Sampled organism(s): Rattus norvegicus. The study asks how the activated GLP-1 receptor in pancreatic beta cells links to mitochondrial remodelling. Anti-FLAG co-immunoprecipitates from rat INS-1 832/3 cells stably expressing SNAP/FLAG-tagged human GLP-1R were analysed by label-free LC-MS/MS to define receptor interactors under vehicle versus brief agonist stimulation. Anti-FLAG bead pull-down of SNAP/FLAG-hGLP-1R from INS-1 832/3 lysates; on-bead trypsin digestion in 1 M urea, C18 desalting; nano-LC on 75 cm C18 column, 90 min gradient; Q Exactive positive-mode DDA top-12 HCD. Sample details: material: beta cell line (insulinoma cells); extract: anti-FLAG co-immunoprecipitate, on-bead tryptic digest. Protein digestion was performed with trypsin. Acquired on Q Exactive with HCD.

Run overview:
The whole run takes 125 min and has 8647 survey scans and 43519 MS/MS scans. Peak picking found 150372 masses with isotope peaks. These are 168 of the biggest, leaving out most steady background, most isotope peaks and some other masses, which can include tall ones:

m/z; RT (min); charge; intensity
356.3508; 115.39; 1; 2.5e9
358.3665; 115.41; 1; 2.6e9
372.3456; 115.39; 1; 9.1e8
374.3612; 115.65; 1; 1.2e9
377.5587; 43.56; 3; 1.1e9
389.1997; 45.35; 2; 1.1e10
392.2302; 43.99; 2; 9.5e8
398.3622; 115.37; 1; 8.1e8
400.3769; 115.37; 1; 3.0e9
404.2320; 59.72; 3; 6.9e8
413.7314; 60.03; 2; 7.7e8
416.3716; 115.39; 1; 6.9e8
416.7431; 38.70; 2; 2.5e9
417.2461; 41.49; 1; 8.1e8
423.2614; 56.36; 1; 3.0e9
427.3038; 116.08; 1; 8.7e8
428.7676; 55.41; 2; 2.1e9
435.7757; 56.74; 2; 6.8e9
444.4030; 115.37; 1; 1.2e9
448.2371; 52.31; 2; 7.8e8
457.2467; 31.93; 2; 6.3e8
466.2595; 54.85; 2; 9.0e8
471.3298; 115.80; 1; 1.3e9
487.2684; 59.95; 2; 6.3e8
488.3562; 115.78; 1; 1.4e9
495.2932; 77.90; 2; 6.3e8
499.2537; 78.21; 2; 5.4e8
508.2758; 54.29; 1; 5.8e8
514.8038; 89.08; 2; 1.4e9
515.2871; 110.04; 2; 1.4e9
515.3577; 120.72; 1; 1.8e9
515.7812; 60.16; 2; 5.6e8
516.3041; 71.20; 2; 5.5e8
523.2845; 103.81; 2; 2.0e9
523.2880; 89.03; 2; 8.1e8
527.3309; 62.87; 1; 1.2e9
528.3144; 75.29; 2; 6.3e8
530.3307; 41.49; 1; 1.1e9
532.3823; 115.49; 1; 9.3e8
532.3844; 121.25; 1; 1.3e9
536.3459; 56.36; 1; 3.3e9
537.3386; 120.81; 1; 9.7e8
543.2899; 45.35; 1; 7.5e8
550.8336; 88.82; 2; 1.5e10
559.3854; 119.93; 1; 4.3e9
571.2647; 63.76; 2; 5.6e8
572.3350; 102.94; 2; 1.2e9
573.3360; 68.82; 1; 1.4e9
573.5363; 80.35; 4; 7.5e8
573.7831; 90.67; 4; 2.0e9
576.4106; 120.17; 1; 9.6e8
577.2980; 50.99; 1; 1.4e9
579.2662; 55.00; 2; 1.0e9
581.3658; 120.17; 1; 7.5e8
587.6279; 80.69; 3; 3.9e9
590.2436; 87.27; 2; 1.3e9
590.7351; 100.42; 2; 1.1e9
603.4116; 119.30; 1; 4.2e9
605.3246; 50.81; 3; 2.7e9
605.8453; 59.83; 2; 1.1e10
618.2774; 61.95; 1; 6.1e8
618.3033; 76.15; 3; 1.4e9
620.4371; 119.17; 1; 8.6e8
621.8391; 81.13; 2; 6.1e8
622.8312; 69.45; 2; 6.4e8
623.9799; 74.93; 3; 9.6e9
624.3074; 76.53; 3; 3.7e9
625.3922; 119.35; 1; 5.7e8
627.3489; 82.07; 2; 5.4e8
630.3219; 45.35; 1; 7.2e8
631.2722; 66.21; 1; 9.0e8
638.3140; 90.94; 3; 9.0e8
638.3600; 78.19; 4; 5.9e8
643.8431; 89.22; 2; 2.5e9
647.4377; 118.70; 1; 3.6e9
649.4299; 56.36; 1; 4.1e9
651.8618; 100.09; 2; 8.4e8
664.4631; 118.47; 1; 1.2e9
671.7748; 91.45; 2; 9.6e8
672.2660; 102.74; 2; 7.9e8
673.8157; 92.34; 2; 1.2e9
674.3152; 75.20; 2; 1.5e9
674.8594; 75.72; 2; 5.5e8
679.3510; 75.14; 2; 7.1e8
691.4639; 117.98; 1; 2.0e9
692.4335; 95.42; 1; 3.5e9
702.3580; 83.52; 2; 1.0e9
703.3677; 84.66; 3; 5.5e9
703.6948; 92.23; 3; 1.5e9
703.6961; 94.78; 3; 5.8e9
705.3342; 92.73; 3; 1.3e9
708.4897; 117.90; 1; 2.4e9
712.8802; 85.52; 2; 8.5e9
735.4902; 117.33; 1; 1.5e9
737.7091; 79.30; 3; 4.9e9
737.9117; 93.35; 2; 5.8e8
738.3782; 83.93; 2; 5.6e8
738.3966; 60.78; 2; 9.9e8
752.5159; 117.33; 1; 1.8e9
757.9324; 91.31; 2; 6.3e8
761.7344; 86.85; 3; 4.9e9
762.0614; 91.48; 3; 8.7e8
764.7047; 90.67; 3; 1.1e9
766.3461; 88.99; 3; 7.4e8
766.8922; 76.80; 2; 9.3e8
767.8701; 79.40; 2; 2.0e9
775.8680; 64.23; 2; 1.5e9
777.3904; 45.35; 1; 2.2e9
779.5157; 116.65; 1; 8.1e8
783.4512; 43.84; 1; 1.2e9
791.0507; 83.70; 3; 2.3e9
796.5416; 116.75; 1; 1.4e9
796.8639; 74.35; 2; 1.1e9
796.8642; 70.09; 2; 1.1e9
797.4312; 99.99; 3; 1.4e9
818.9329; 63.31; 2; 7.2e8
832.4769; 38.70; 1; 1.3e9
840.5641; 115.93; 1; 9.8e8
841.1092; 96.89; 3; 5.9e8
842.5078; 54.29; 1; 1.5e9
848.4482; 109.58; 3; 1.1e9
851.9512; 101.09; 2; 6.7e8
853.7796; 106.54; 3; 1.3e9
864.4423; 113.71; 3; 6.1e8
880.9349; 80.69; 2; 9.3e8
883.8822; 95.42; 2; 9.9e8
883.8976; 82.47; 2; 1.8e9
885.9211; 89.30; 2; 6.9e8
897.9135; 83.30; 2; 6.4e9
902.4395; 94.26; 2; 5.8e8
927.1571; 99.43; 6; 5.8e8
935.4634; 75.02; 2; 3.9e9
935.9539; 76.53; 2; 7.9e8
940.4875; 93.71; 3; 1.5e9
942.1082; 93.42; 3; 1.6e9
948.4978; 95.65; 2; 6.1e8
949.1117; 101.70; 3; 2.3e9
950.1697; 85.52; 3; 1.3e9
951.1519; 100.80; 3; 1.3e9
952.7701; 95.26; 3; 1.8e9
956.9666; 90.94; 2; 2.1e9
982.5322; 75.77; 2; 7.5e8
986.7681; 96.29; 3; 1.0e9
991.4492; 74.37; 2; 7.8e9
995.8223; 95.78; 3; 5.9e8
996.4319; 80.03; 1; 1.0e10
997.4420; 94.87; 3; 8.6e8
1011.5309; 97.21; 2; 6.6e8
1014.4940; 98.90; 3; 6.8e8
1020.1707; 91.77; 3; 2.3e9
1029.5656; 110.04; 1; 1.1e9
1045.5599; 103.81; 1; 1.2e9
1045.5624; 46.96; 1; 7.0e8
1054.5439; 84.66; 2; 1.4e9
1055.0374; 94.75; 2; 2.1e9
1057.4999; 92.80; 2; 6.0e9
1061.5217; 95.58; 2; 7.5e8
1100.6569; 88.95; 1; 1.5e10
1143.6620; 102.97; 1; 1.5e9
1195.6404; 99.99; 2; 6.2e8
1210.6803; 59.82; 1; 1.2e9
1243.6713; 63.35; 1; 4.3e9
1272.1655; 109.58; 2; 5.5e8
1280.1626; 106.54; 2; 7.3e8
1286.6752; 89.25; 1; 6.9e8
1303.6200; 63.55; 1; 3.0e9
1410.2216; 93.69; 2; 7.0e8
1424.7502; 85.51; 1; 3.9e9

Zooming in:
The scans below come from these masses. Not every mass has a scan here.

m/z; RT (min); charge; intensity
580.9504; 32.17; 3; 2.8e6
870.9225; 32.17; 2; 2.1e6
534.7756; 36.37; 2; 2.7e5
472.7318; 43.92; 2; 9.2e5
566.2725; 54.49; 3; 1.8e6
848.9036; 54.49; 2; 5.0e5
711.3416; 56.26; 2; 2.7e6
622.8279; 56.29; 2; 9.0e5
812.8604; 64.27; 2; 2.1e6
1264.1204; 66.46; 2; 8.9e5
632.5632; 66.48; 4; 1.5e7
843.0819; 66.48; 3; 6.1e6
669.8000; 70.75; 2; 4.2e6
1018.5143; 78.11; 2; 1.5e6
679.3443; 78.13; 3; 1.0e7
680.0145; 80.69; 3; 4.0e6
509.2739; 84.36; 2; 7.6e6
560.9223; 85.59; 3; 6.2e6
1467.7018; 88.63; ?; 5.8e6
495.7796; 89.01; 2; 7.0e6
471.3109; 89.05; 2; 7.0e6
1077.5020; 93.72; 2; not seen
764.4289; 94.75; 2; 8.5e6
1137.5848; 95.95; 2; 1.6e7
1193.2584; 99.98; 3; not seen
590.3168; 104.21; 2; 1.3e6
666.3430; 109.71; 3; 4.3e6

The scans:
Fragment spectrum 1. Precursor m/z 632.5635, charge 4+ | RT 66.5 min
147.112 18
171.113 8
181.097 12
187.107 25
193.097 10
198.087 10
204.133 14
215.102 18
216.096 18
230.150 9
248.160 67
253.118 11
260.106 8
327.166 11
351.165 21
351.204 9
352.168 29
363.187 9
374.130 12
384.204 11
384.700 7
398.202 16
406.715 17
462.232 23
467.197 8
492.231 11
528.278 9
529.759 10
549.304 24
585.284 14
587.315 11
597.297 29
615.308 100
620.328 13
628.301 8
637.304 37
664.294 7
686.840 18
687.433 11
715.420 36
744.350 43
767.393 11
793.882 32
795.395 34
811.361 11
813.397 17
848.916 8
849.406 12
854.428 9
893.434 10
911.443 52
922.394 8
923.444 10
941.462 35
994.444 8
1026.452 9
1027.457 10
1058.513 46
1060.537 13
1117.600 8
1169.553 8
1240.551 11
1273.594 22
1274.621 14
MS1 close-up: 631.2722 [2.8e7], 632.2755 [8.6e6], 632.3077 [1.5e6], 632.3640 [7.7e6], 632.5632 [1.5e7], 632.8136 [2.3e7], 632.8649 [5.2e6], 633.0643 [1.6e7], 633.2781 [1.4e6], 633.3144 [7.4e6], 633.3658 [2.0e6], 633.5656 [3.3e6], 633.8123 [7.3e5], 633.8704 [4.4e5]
Peak annotations:
* 147.112 = y1
* 248.160 = y2
* 363.187 = y3
* 492.231 = y4
* 620.328 = y5
* 767.393 = y6
* 384.204 = y6++
* 854.428 = y7
* 911.443 = y8
* 1058.513 = y9
* 529.759 = y9++
* 1273.594 = y11
* 637.304 = y11++
* 686.840 = y12++
* 744.350 = y13++
* 793.882 = y14++
* 528.278 = b6
* 615.308 = b7
* 813.397 = b9
* 941.462 = b10
* 230.150 = y2-H2O
* 893.434 = y8-H2O
* 1169.553 = y10-NH3
* 585.284 = y10-NH3++
* 848.916 = y15-H2O++
* 849.406 = y15-NH3++
* 597.297 = b7-H2O
* 795.395 = b9-H2O
* 398.202 = b9-H2O++
* 923.444 = b10-H2O
* 462.232 = b10-H2O++
* 587.315 = a7
* 628.301 = prec-NH3++++
* 171.113 = internal LG
* 187.107 = internal VS
* 198.087 = internal SQ-H2O
* 215.102 = internal VD
* 216.096 = internal SQ
* 327.166 = internal PTQ
Assignment: KLGGDGSPTQVDVSQFGSFKEDTK 0.99

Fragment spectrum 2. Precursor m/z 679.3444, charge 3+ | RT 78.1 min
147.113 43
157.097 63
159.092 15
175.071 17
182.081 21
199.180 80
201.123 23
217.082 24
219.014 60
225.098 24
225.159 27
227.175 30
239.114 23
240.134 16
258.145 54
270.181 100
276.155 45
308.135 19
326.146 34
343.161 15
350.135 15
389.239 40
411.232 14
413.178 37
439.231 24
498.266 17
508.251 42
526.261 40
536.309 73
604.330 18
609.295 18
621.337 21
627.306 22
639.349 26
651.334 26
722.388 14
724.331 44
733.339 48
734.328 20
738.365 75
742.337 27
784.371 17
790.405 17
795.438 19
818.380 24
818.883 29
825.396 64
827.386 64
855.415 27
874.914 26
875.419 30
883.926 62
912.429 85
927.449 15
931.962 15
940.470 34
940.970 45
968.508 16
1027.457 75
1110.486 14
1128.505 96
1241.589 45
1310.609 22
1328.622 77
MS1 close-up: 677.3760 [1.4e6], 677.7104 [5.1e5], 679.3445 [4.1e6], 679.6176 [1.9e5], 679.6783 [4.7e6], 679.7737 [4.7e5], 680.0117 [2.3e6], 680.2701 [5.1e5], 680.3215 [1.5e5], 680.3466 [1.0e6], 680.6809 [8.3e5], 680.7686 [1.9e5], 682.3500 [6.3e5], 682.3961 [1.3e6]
Peak annotations:
* 147.113 = y1
* 276.155 = y2
* 389.239 = y3
* 536.309 = y4
* 651.334 = y5
* 738.365 = y6
* 825.396 = y7
* 912.429 = y8
* 1027.457 = y9
* 1128.505 = y10
* 1241.589 = y11
* 1328.622 = y12
* 733.339 = y13++
* 827.386 = y15++
* 883.926 = y16++
* 940.470 = y17++
* 157.097 = b2
* 270.181 = b3
* 795.438 = b8
* 258.145 = y2-H2O
* 1110.486 = y10-H2O
* 1310.609 = y12-H2O
* 818.380 = y15-H2O++
* 874.914 = y16-H2O++
* 875.419 = y16-NH3++
* 931.962 = y17-NH3++
* 175.071 = internal SS
* 199.180 = internal II-CO
* 201.123 = internal IS
* 217.082 = internal TD
* 225.098 = internal HS
* 227.175 = internal II
* 239.114 = internal TH
* 308.135 = internal STH-H2O
* 326.146 = internal STH
* 350.135 = internal SDF
* 413.178 = internal STHS
* 439.231 = internal ISTH
* 818.883 = y15-H2O++ M+1
* 940.970 = y17++ M+1
Assignment: GVIISTHSLTDSSSDFLEK 0.99

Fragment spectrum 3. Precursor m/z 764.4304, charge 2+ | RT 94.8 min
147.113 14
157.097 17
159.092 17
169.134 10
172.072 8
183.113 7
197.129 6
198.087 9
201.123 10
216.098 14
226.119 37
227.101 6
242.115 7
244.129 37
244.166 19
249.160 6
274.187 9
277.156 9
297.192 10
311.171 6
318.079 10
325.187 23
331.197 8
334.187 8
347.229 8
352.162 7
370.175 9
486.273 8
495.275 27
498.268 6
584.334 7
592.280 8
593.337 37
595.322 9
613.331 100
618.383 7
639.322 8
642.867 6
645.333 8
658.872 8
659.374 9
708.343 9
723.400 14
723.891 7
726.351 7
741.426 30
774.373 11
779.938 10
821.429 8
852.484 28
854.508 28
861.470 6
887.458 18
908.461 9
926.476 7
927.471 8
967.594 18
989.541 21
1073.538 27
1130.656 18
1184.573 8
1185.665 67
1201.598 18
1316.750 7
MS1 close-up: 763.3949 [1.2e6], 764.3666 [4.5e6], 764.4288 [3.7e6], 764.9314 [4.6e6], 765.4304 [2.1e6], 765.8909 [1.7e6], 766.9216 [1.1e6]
Peak annotations:
* 147.113 = y1
* 347.229 = y3
* 618.383 = y6
* 852.484 = y8
* 989.541 = y9
* 495.275 = y9++
* 1185.665 = y11
* 593.337 = y11++
* 642.867 = y12++
* 157.097 = b1
* 244.129 = b2
* 486.273 = y9-H2O++
* 584.334 = y11-H2O++
* 226.119 = b2-H2O
* 325.187 = b3-H2O
* 334.187 = internal PVH
* 639.322 = internal PVHSFA
Assignment: (+43.01)-ISVPVHSFASLSLK 0.85

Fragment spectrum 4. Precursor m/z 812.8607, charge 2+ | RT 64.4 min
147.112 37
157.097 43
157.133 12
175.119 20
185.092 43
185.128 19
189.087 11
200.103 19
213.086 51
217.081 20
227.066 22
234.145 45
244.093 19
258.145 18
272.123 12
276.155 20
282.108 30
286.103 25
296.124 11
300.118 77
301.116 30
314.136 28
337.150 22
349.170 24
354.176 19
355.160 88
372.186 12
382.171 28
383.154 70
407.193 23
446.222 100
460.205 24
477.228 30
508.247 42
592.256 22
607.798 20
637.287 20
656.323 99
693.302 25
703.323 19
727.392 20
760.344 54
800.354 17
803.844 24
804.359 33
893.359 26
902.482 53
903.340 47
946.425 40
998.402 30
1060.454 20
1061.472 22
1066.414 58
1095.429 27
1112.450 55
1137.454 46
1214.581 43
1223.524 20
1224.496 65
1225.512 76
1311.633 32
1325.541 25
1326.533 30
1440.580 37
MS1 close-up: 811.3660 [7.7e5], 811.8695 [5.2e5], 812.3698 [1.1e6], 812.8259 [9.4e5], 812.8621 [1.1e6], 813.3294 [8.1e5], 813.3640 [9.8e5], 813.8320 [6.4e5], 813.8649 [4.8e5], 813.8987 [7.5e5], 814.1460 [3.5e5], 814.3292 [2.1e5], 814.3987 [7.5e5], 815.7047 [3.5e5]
Peak annotations:
* 147.112 = y1
* 349.170 = y3
* 446.222 = y4
* 703.323 = y7
* 760.344 = y8
* 946.425 = y9
* 1440.580 = y13
* 185.128 = b2
* 157.133 = a2
* 803.844 = prec-H2O++
* 282.108 = internal PSD-H2O
* 300.118 = internal PSD
* 355.160 = internal GAEP
Assignment: LASEYN(+0.98)WGGAEPSDK 0.50

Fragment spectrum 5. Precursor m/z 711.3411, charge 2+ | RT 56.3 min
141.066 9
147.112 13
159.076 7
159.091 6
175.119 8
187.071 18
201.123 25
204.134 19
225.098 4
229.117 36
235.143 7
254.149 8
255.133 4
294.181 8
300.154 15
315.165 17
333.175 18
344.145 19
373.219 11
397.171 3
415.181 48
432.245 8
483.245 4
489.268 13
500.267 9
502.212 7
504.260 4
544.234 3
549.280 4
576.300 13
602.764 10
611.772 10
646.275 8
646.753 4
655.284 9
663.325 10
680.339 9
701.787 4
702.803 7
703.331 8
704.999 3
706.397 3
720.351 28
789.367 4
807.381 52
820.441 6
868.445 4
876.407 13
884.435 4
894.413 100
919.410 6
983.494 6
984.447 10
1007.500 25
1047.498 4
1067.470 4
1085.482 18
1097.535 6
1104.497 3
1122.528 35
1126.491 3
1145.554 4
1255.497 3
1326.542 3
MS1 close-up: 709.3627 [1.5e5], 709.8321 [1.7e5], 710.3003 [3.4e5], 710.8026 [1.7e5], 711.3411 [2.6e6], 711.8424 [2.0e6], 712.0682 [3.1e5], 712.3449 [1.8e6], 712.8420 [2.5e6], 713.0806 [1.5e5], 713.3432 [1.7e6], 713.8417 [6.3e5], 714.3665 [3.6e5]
Peak annotations:
* 147.112 = y1
* 204.134 = y2
* 333.175 = y3
* 432.245 = y4
* 489.268 = y5
* 576.300 = y6
* 663.325 = y7
* 720.351 = y8
* 807.381 = y9
* 894.413 = y10
* 1007.500 = y11
* 504.260 = y11++
* 1122.528 = y12
* 187.071 = b2
* 300.154 = b3
* 415.181 = b4
* 315.165 = y3-H2O
* 703.331 = y8-NH3
* 789.367 = y9-H2O
* 876.407 = y10-H2O
* 397.171 = b4-H2O
* 159.076 = a2
* 201.123 = internal LS
* 229.117 = internal DI
* 344.145 = internal DID
Assignment: ADIDLSSGSSGVEGK 0.99

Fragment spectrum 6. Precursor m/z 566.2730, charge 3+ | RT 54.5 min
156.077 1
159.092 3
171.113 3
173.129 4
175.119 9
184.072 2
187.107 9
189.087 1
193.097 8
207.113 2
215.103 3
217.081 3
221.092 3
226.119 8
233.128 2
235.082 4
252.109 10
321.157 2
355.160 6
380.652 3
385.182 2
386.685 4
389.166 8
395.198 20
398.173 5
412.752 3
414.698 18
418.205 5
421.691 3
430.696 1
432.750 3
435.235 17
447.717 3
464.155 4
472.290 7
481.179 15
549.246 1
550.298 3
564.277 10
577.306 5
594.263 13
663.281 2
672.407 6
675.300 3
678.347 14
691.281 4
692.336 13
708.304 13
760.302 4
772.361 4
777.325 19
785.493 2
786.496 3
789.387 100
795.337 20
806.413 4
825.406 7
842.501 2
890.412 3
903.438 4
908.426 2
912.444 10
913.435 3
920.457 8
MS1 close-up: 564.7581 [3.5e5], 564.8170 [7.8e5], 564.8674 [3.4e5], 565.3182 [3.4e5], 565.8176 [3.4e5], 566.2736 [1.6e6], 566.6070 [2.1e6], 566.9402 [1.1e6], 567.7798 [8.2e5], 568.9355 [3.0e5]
Peak annotations:
* 175.119 = y1
* 435.235 = y3
* 564.277 = y4
* 692.336 = y5
* 789.387 = y6
* 395.198 = y6++
* 252.109 = b2
* 481.179 = b4
* 594.263 = b5
* 708.304 = b6
* 795.337 = b7
* 398.173 = b7++
* 908.426 = b8
* 321.157 = y2-NH3
* 418.205 = y3-NH3
* 772.361 = y6-NH3
* 386.685 = y6-NH3++
* 235.082 = b2-NH3
* 464.155 = b4-NH3
* 691.281 = b6-NH3
* 777.325 = b7-H2O
* 389.166 = b7-H2O++
* 890.412 = b8-H2O
* 226.119 = internal PQ
* 355.160 = internal PQE
Assignment: NHNDLNSLPQEPYR 0.99

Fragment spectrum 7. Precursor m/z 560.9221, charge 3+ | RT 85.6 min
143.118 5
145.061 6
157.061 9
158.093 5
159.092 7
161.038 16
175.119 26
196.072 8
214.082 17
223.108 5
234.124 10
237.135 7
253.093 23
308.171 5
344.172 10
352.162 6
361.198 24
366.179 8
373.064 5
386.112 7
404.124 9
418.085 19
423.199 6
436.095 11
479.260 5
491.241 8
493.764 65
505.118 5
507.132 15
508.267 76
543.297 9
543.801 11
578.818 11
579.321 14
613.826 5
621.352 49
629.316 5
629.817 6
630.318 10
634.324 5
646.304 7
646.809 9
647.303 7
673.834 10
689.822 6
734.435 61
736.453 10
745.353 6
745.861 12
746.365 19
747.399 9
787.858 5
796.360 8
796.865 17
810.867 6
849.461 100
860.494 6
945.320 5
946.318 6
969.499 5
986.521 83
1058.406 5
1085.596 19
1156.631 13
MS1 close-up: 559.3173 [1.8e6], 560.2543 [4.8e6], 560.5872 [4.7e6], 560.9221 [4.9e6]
Peak annotations:
* 175.119 = y1
* 361.198 = y2
* 508.267 = y3
* 621.352 = y4
* 734.435 = y5
* 849.461 = y6
* 986.521 = y7
* 493.764 = y7++
* 1085.596 = y8
* 543.297 = y8++
* 1156.631 = y9
* 578.818 = y9++
* 630.318 = y10++
* 673.834 = y11++
* 745.861 = y13++
* 158.093 = y1-NH3
* 344.172 = y2-NH3
* 491.241 = y3-NH3
* 969.499 = y7-NH3
* 404.124 = b5-H2O
* 507.132 = b6-H2O
* 145.061 = internal GS
* 161.038 = internal CG
* 237.135 = internal VH
* 253.093 = internal HD
* 308.171 = internal AVH
* 352.162 = internal VHD
* 366.179 = internal HDL
* 423.199 = internal AVHD
* 479.260 = internal HDLI
* 159.092 = imm. W
* 543.801 = y8++ M+1
* 579.321 = y9++ M+1
* 746.365 = y13++ M+1
Assignment: SCGSSCAVHDLIFWR 0.90

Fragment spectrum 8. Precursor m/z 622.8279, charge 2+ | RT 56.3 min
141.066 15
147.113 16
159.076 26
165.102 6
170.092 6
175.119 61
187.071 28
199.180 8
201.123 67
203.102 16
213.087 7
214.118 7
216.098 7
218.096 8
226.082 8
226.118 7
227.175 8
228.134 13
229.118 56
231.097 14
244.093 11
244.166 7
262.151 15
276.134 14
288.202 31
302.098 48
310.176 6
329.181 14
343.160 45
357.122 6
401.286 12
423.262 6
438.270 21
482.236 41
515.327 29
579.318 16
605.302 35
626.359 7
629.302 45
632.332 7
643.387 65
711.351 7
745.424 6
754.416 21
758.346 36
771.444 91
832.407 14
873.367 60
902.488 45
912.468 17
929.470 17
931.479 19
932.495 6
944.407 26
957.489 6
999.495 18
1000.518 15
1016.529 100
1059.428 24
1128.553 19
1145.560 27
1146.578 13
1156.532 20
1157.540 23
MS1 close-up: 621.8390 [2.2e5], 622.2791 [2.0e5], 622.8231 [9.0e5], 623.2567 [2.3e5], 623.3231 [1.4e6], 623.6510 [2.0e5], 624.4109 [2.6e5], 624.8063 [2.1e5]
Peak annotations:
* 175.119 = y1
* 288.202 = y2
* 401.286 = y3
* 515.327 = y4
* 643.387 = y5
* 771.444 = y6
* 902.488 = y7
* 1016.529 = y8
* 1145.560 = y9
* 229.118 = b2
* 343.160 = b3
* 626.359 = y5-NH3
* 754.416 = y6-NH3
* 999.495 = y8-NH3
* 1128.553 = y9-NH3
* 201.123 = a2
* 199.180 = internal LI-CO
* 216.098 = internal EN-CO
* 226.082 = internal EN-H2O
* 227.175 = internal LI
* 228.134 = internal NL
* 244.093 = internal EN
Assignment: VENMQQNLIR 0.90

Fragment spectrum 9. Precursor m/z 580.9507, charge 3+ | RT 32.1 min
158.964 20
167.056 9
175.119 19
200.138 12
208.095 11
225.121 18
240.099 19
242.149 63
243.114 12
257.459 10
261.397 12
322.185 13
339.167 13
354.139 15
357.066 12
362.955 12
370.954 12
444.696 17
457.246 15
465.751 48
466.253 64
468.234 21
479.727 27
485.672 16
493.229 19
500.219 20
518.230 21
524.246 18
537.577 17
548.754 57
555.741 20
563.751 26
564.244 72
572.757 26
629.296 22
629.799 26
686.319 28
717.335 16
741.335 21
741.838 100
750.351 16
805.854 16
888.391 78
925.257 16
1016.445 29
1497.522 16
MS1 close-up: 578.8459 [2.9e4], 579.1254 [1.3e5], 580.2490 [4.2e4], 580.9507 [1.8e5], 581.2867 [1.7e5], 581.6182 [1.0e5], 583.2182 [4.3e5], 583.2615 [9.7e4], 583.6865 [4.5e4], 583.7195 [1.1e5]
Peak annotations:
* 175.119 = y1
* 493.229 = y5
* 717.335 = y7
* 888.391 = y9
* 444.696 = y9++
* 1016.445 = y10
* 572.757 = y11++
* 629.296 = y12++
* 686.319 = y13++
* 750.351 = y14++
* 242.149 = b2
* 500.219 = y10-NH3++
* 563.751 = y11-H2O++
* 564.244 = y11-NH3++
* 741.335 = y14-H2O++
* 741.838 = y14-NH3++
* 805.854 = y15-NH3++
* 225.121 = b2-NH3
* 629.799 = y12++ M+1
Assignment: LQQNLQQGNHSSGSSR 0.99

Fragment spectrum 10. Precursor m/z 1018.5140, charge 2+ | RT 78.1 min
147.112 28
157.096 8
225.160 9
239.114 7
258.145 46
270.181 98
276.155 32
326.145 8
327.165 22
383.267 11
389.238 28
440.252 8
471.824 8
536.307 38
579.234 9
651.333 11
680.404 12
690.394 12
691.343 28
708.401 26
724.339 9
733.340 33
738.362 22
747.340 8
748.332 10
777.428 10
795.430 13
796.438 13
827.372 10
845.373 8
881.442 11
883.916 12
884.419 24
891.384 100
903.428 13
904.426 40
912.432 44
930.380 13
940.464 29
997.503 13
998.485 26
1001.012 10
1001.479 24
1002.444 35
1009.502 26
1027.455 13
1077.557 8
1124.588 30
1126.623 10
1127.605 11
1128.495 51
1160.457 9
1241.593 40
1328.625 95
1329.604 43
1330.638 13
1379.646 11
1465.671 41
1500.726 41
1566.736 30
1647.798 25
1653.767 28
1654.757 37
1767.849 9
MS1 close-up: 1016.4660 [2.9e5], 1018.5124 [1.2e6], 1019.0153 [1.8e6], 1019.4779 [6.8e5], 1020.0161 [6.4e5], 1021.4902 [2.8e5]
The same neutral mass as scan 2, at another charge and at about the same time. Shared peaks include that scan's y9, y10, y11, y12, y13++, y15++, y16++ and y17++.
Peak annotations:
* 147.112 = y1
* 276.155 = y2
* 389.238 = y3
* 536.307 = y4
* 651.333 = y5
* 738.362 = y6
* 912.432 = y8
* 1027.455 = y9
* 1128.495 = y10
* 1241.593 = y11
* 1328.625 = y12
* 1465.671 = y13
* 733.340 = y13++
* 1566.736 = y14
* 1653.767 = y15
* 827.372 = y15++
* 883.916 = y16++
* 940.464 = y17++
* 157.096 = b2
* 270.181 = b3
* 383.267 = b4
* 708.401 = b7
* 795.430 = b8
* 1124.588 = b11
* 1500.726 = b15
* 1647.798 = b16
* 258.145 = y2-H2O
* 724.339 = y13-H2O++
* 690.394 = b7-H2O
* 777.428 = b8-H2O
* 680.404 = a7
* 1009.502 = prec-H2O++
* 239.114 = internal TH
* 326.145 = internal STH
* 796.438 = b8 M+1
* 884.419 = y16++ M+1
* 1654.757 = y15 M+1
Assignment: GVIISTHSLTDSSSDFLEK 0.99

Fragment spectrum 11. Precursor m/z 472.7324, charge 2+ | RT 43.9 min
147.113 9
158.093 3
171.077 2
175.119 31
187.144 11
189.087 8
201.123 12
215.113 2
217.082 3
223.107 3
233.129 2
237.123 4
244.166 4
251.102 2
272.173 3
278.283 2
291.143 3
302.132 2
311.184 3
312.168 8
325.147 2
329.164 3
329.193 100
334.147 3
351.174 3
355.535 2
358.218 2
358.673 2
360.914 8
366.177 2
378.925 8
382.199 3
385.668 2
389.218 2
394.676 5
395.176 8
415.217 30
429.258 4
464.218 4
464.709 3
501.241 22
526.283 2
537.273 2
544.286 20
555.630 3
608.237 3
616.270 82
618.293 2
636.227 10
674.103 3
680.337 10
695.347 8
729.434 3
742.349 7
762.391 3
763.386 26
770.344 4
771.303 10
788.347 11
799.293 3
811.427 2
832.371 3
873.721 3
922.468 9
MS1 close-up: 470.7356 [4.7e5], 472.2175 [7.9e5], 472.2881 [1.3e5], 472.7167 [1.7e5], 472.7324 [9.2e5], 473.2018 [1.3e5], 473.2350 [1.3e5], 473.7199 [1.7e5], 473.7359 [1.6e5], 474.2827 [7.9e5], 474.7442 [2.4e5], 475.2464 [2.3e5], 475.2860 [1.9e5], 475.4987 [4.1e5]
Peak annotations:
* 175.119 = y1
* 329.193 = y3
* 291.143 = y5++
* 251.102 = b2
* 501.241 = b4
* 616.270 = b5
* 770.344 = b7
* 158.093 = y1-NH3
* 215.113 = y2-NH3
* 311.184 = y3-H2O
* 312.168 = y3-NH3
* 223.107 = a2
* 742.349 = a7
* 464.218 = prec-NH3++
* 366.177 = internal IHD
Assignment: DIIHDPGR + a sodium ion in place of a proton (+21.982 Da) (site open) 0.90

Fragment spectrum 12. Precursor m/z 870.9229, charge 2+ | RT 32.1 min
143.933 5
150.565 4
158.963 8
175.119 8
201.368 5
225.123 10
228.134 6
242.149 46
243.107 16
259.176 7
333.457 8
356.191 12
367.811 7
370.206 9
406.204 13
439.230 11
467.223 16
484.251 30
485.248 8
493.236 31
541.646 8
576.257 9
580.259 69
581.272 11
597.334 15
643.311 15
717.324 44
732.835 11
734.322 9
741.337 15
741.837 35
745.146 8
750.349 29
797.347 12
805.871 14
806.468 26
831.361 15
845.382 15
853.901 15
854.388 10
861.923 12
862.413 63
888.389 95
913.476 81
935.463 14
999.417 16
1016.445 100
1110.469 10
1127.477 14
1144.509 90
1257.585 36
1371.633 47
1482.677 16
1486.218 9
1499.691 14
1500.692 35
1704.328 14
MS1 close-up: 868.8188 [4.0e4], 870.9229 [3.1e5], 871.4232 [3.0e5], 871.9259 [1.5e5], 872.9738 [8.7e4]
Same neutral mass as scan 9, in a different charge state and at about the same time. The peaks in common include scan 9's b2, y1, y5, y7, y9, y10 and y14++.
Peak annotations:
* 175.119 = y1
* 406.204 = y4
* 493.236 = y5
* 717.324 = y7
* 831.361 = y8
* 888.389 = y9
* 1016.445 = y10
* 1144.509 = y11
* 1257.585 = y12
* 1371.633 = y13
* 1499.691 = y14
* 750.349 = y14++
* 242.149 = b2
* 370.206 = b3
* 484.251 = b4
* 597.334 = b5
* 999.417 = y10-NH3
* 1127.477 = y11-NH3
* 1482.677 = y14-NH3
* 741.337 = y14-H2O++
* 741.837 = y14-NH3++
* 805.871 = y15-NH3++
* 225.123 = b2-NH3
* 467.223 = b4-NH3
* 861.923 = prec-H2O++
* 862.413 = prec-NH3++
* 228.134 = internal NL
* 243.107 = internal QN
* 356.191 = internal QNL
Assignment: LQQNLQQGNHSSGSSR 0.99

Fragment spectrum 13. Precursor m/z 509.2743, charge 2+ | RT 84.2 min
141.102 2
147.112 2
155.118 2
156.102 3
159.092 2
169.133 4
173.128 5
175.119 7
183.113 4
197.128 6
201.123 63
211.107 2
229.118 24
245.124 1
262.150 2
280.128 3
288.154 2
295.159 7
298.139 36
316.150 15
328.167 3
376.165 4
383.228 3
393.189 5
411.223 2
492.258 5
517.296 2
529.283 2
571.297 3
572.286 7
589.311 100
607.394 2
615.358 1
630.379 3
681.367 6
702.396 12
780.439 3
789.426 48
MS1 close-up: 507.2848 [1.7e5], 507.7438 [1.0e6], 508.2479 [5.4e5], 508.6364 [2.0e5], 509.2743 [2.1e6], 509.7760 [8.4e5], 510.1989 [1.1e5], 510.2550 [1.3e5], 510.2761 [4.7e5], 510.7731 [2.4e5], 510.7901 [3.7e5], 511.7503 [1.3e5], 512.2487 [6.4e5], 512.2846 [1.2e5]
Peak annotations:
* 175.119 = y1
* 262.150 = y2
* 393.189 = y3
* 492.258 = y4
* 589.311 = y5
* 295.159 = y5++
* 702.396 = y6
* 789.426 = y7
* 229.118 = b2
* 316.150 = b3
* 245.124 = y2-NH3
* 376.165 = y3-NH3
* 571.297 = y5-H2O
* 572.286 = y5-NH3
* 211.107 = b2-H2O
* 298.139 = b3-H2O
* 411.223 = b4-H2O
* 201.123 = a2
* 288.154 = a3
* 169.133 = internal PV-CO
* 197.128 = internal PV
* 328.167 = internal PVM
Assignment: DLSLPVMSR 0.99

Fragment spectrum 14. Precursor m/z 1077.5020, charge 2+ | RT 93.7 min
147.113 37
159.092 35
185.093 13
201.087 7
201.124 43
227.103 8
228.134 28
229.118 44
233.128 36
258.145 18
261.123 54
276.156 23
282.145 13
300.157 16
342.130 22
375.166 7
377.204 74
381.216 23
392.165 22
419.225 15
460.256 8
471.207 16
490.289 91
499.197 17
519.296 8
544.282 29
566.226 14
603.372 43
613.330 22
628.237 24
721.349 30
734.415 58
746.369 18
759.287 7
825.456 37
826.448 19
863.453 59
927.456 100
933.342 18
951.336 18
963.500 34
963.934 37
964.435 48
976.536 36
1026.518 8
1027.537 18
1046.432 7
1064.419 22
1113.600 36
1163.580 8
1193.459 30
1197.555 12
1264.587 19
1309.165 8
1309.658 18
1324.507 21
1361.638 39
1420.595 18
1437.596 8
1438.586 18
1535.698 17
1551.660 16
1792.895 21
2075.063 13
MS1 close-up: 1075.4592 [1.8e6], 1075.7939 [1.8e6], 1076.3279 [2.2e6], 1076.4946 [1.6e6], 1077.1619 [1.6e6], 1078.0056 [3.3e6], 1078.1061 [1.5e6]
Peak annotations:
* 147.113 = y1
* 276.156 = y2
* 377.204 = y3
* 490.289 = y4
* 603.372 = y5
* 734.415 = y6
* 863.453 = y7
* 976.536 = y8
* 1113.600 = y9
* 1264.587 = y10
* 1361.638 = y11
* 1535.698 = y13
* 963.934 = y16++
* 228.134 = b2
* 1420.595 = b12
* 258.145 = y2-H2O
* 375.166 = internal NPY
* 392.165 = internal PYM
* 499.197 = internal PC(+47.98)HI
* 566.226 = internal PYMSS
* 628.237 = internal PC(+47.98)HIE
* 964.435 = y16++ M+1
Assignment: INPYMSSPC(+47.98)HIEMILTEK 0.90

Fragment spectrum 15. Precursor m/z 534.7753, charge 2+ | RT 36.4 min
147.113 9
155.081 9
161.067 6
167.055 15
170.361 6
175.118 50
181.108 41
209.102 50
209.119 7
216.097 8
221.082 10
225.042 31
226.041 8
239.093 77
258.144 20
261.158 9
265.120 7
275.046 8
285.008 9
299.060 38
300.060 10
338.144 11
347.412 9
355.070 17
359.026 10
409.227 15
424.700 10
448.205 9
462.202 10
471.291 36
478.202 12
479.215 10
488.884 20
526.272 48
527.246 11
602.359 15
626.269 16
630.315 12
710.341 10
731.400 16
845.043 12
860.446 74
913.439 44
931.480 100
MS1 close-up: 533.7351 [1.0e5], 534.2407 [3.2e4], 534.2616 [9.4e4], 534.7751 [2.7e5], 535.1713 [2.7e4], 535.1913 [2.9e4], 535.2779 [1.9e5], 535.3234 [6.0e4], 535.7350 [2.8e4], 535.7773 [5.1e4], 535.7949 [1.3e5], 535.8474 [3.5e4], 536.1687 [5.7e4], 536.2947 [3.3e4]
Peak annotations:
* 175.118 = y1
* 602.359 = y5
* 731.400 = y6
* 860.446 = y7
* 931.480 = y8
* 209.102 = b2
* 338.144 = b3
* 181.108 = a2
* 216.097 = internal QS
Assignment: HAEELQSVR 0.98

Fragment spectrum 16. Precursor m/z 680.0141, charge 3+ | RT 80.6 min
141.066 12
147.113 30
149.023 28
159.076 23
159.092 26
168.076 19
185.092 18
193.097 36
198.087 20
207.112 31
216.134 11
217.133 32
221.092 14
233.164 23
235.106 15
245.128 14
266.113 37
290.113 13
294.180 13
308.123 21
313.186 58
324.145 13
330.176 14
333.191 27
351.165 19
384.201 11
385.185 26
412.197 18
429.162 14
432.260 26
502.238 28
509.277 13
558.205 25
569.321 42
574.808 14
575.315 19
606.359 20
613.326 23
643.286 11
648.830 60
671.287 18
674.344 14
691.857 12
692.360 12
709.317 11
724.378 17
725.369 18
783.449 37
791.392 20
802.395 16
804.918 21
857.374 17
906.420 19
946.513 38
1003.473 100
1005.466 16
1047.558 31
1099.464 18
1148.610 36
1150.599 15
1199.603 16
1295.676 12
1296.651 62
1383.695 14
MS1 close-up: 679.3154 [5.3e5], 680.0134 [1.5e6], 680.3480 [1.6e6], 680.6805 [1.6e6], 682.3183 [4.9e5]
Peak annotations:
* 147.113 = y1
* 333.191 = y2
* 575.315 = y4
* 791.392 = y6
* 906.420 = y7
* 1003.473 = y8
* 502.238 = y8++
* 1199.603 = y10
* 1296.651 = y11
* 648.830 = y11++
* 804.918 = y14++
* 168.076 = b2-H2O
* 266.113 = b3-NH3
* 412.197 = b4-H2O
* 724.378 = b7-H2O
* 725.369 = b7-NH3
* 509.277 = b10-H2O++
* 674.344 = prec-NH3+++
* 294.180 = internal PPV
* 313.186 = internal PSK
* 429.162 = internal PDTD
* 558.205 = internal PDTDE
* 606.359 = internal PSKPPV
* 671.287 = internal PDTDEI
* 159.092 = imm. W
Assignment: QGPFPSKPPVPDTDEIWK 0.99

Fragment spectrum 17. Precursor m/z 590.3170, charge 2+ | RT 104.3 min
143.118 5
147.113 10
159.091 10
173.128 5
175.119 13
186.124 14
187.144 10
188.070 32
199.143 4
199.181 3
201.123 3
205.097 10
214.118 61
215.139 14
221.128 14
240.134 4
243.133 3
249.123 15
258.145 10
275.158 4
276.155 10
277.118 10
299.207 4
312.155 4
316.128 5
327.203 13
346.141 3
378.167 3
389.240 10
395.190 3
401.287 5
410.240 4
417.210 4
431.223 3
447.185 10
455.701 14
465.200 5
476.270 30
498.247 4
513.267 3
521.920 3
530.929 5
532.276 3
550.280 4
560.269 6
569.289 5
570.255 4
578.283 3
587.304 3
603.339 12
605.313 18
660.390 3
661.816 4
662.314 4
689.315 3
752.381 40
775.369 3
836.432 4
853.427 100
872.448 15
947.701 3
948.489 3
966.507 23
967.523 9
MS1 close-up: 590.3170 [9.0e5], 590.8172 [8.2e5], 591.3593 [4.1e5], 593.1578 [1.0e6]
Peak annotations:
* 147.113 = y1
* 276.155 = y2
* 389.240 = y3
* 476.270 = y4
* 605.313 = y5
* 752.381 = y6
* 853.427 = y7
* 966.507 = y8
* 214.118 = b2
* 327.203 = b3
* 258.145 = y2-H2O
* 587.304 = y5-H2O
* 410.240 = b4-H2O
* 186.124 = a2
* 299.207 = a3
* 173.128 = internal SL-CO
* 187.144 = internal IT-CO
* 201.123 = internal SL
* 215.139 = internal IT
* 221.128 = internal TF-CO
* 243.133 = internal LE
* 249.123 = internal TF
* 277.118 = internal FE
* 378.167 = internal TFE
* 465.200 = internal TFES
Assignment: (+43.01)-GLITFESLEK 0.85

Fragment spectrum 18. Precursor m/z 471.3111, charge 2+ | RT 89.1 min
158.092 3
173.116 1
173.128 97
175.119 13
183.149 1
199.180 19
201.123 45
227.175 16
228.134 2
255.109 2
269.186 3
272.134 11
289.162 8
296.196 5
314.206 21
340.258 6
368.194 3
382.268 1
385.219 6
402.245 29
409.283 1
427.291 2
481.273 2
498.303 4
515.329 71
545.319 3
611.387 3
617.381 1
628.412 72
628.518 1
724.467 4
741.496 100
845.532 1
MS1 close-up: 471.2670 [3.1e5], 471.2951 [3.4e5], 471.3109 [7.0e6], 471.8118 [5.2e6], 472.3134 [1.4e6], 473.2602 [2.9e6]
Peak annotations:
* 175.119 = y1
* 289.162 = y2
* 402.245 = y3
* 515.329 = y4
* 628.412 = y5
* 741.496 = y6
* 201.123 = b2
* 314.206 = b3
* 427.291 = b4
* 158.092 = y1-NH3
* 272.134 = y2-NH3
* 385.219 = y3-NH3
* 498.303 = y4-NH3
* 611.387 = y5-NH3
* 724.467 = y6-NH3
* 296.196 = b3-H2O
* 409.283 = b4-H2O
* 173.128 = a2
* 199.180 = internal IL-CO
* 227.175 = internal IL
* 228.134 = internal LN
* 340.258 = internal ILL
Assignment: SILLLLNR 0.99

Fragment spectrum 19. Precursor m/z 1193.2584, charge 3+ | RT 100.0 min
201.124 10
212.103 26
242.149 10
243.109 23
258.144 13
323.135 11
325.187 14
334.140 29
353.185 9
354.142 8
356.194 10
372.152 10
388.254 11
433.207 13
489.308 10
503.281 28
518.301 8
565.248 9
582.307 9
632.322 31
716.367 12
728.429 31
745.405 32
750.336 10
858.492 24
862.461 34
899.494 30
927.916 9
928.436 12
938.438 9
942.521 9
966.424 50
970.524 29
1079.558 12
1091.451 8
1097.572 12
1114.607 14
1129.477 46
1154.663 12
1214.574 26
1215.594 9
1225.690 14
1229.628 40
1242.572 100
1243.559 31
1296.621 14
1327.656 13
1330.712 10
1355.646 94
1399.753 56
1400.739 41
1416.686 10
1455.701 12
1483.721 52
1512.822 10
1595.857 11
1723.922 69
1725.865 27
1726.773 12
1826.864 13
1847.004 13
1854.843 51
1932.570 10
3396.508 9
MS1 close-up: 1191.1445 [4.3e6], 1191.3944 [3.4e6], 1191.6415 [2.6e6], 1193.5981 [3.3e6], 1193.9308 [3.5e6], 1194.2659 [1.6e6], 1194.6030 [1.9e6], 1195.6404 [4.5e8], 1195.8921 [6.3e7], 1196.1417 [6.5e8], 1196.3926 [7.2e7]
Peak annotations:
* 388.254 = y3
* 503.281 = y4
* 632.322 = y5
* 745.405 = y6
* 858.492 = y7
* 1114.607 = y9
* 1229.628 = y10
* 1399.753 = y12
* 1512.822 = y13
* 1723.922 = y15
* 862.461 = y15++
* 750.336 = b6
* 966.424 = b8
* 1129.477 = b9
* 565.248 = b9++
* 1242.572 = b10
* 1355.646 = b11
* 1483.721 = b12
* 1854.843 = b15
* 927.916 = b15++
* 1296.621 = b22++
* 258.144 = y2-NH3
* 1097.572 = y9-NH3
* 1214.574 = a10
* 1327.656 = a11
* 1455.701 = a12
* 212.103 = internal PN
* 242.149 = internal LQ
* 243.109 = internal QN
* 325.187 = internal PNL
* 354.142 = internal QNE-H2O
* 372.152 = internal QNE
Assignment: SYIDRDSEYLLQQNEPNLGLDQQLLEDLQK 0.99

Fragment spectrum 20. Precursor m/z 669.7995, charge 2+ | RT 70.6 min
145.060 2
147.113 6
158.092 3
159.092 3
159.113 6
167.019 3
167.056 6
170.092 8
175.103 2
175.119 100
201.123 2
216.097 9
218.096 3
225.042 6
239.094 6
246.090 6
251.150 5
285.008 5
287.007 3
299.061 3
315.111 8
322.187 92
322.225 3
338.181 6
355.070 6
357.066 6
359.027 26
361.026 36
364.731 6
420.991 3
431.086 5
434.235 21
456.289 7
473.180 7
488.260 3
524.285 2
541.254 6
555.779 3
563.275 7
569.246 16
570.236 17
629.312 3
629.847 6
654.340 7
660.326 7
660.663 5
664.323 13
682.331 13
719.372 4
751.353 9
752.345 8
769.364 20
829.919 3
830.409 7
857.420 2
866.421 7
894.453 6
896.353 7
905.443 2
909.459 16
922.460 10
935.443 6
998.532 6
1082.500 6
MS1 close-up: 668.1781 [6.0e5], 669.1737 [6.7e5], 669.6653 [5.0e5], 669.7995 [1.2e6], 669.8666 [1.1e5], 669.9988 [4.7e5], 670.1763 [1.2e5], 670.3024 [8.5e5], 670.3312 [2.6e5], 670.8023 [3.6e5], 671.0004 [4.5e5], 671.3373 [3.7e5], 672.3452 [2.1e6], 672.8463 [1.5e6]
Peak annotations:
* 175.119 = y1
* 322.187 = y2
* 473.180 = y3
* 570.236 = y4
* 246.090 = b2
* 569.246 = b5
* 682.331 = b6
* 769.364 = b7
* 866.421 = b8
* 158.092 = y1-NH3
* 315.111 = b3-H2O
* 664.323 = b6-H2O
* 751.353 = b7-H2O
* 752.345 = b7-NH3
* 218.096 = a2
* 541.254 = a5
* 654.340 = a6
* 201.123 = internal LS
* 251.150 = internal HL
* 338.181 = internal HLS
Assignment: NMSVHLSPC(+47.98)FR 0.90

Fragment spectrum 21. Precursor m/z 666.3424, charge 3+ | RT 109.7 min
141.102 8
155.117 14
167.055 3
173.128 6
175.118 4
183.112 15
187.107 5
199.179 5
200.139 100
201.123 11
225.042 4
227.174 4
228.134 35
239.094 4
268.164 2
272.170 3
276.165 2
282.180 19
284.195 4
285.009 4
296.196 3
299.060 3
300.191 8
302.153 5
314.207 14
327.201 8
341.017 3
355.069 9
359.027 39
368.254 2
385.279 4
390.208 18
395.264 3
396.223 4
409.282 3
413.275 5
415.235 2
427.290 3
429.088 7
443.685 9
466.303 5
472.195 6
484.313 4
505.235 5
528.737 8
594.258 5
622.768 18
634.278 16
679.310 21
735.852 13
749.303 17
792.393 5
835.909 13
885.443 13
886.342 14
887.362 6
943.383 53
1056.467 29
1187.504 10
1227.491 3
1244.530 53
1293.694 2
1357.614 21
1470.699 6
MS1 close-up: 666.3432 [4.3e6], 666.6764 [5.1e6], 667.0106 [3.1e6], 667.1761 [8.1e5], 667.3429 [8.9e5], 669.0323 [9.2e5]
Peak annotations:
* 175.118 = y1
* 276.165 = y2
* 390.208 = y3
* 505.235 = y4
* 634.278 = y5
* 749.303 = y6
* 443.685 = y7++
* 943.383 = y8
* 472.195 = y8++
* 1056.467 = y9
* 528.737 = y9++
* 1187.504 = y10
* 594.258 = y10++
* 1244.530 = y11
* 622.768 = y11++
* 1357.614 = y12
* 679.310 = y12++
* 1470.699 = y13
* 735.852 = y13++
* 792.393 = y14++
* 835.909 = y15++
* 885.443 = y16++
* 228.134 = b2
* 327.201 = b3
* 1227.491 = y11-NH3
* 396.223 = b4-H2O
* 200.139 = a2
* 173.128 = internal SL-CO
* 183.112 = internal SL-H2O
* 187.107 = internal VS
* 199.179 = internal LL-CO
* 201.123 = internal SL
* 227.174 = internal LL
* 282.180 = internal IVS-H2O
* 284.195 = internal LLG
* 296.196 = internal SLL-H2O
* 300.191 = internal IVS
* 302.153 = internal LGM
* 314.207 = internal SLL
* 413.275 = internal IVSL
* 415.235 = internal LLGM
* 427.290 = internal SLLL
Assignment: NIVSLLLGMLGHDEDNTR 0.99

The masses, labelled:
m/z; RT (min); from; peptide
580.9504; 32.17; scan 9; LQQNLQQGNHSSGSSR
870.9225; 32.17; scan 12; LQQNLQQGNHSSGSSR
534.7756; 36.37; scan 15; HAEELQSVR
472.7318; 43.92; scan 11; DIIHDPGR and a sodium ion in place of a proton (+21.982 Da), position not fixed by the fragments
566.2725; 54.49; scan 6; NHNDLNSLPQEPYR
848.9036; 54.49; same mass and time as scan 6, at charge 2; NHNDLNSLPQEPYR
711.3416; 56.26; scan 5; ADIDLSSGSSGVEGK
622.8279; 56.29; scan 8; VENMQQNLIR
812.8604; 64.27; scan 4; LASEYN(+0.98)WGGAEPSDK (only a guess)
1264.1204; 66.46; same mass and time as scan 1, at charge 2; KLGGDGSPTQVDVSQFGSFKEDTK
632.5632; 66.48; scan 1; KLGGDGSPTQVDVSQFGSFKEDTK
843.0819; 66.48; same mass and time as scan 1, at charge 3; KLGGDGSPTQVDVSQFGSFKEDTK
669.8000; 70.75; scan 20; NMSVHLSPC(+47.98)FR
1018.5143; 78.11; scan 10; GVIISTHSLTDSSSDFLEK
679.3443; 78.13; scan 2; GVIISTHSLTDSSSDFLEK
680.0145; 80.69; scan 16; QGPFPSKPPVPDTDEIWK
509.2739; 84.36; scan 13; DLSLPVMSR
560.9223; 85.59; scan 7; SCGSSCAVHDLIFWR
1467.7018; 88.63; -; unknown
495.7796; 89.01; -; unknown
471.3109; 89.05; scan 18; SILLLLNR
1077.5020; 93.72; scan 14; INPYMSSPC(+47.98)HIEMILTEK
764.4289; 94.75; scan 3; (+43.01)-ISVPVHSFASLSLK
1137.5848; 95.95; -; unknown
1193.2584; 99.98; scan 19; SYIDRDSEYLLQQNEPNLGLDQQLLEDLQK
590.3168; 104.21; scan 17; (+43.01)-GLITFESLEK
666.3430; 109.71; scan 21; NIVSLLLGMLGHDEDNTR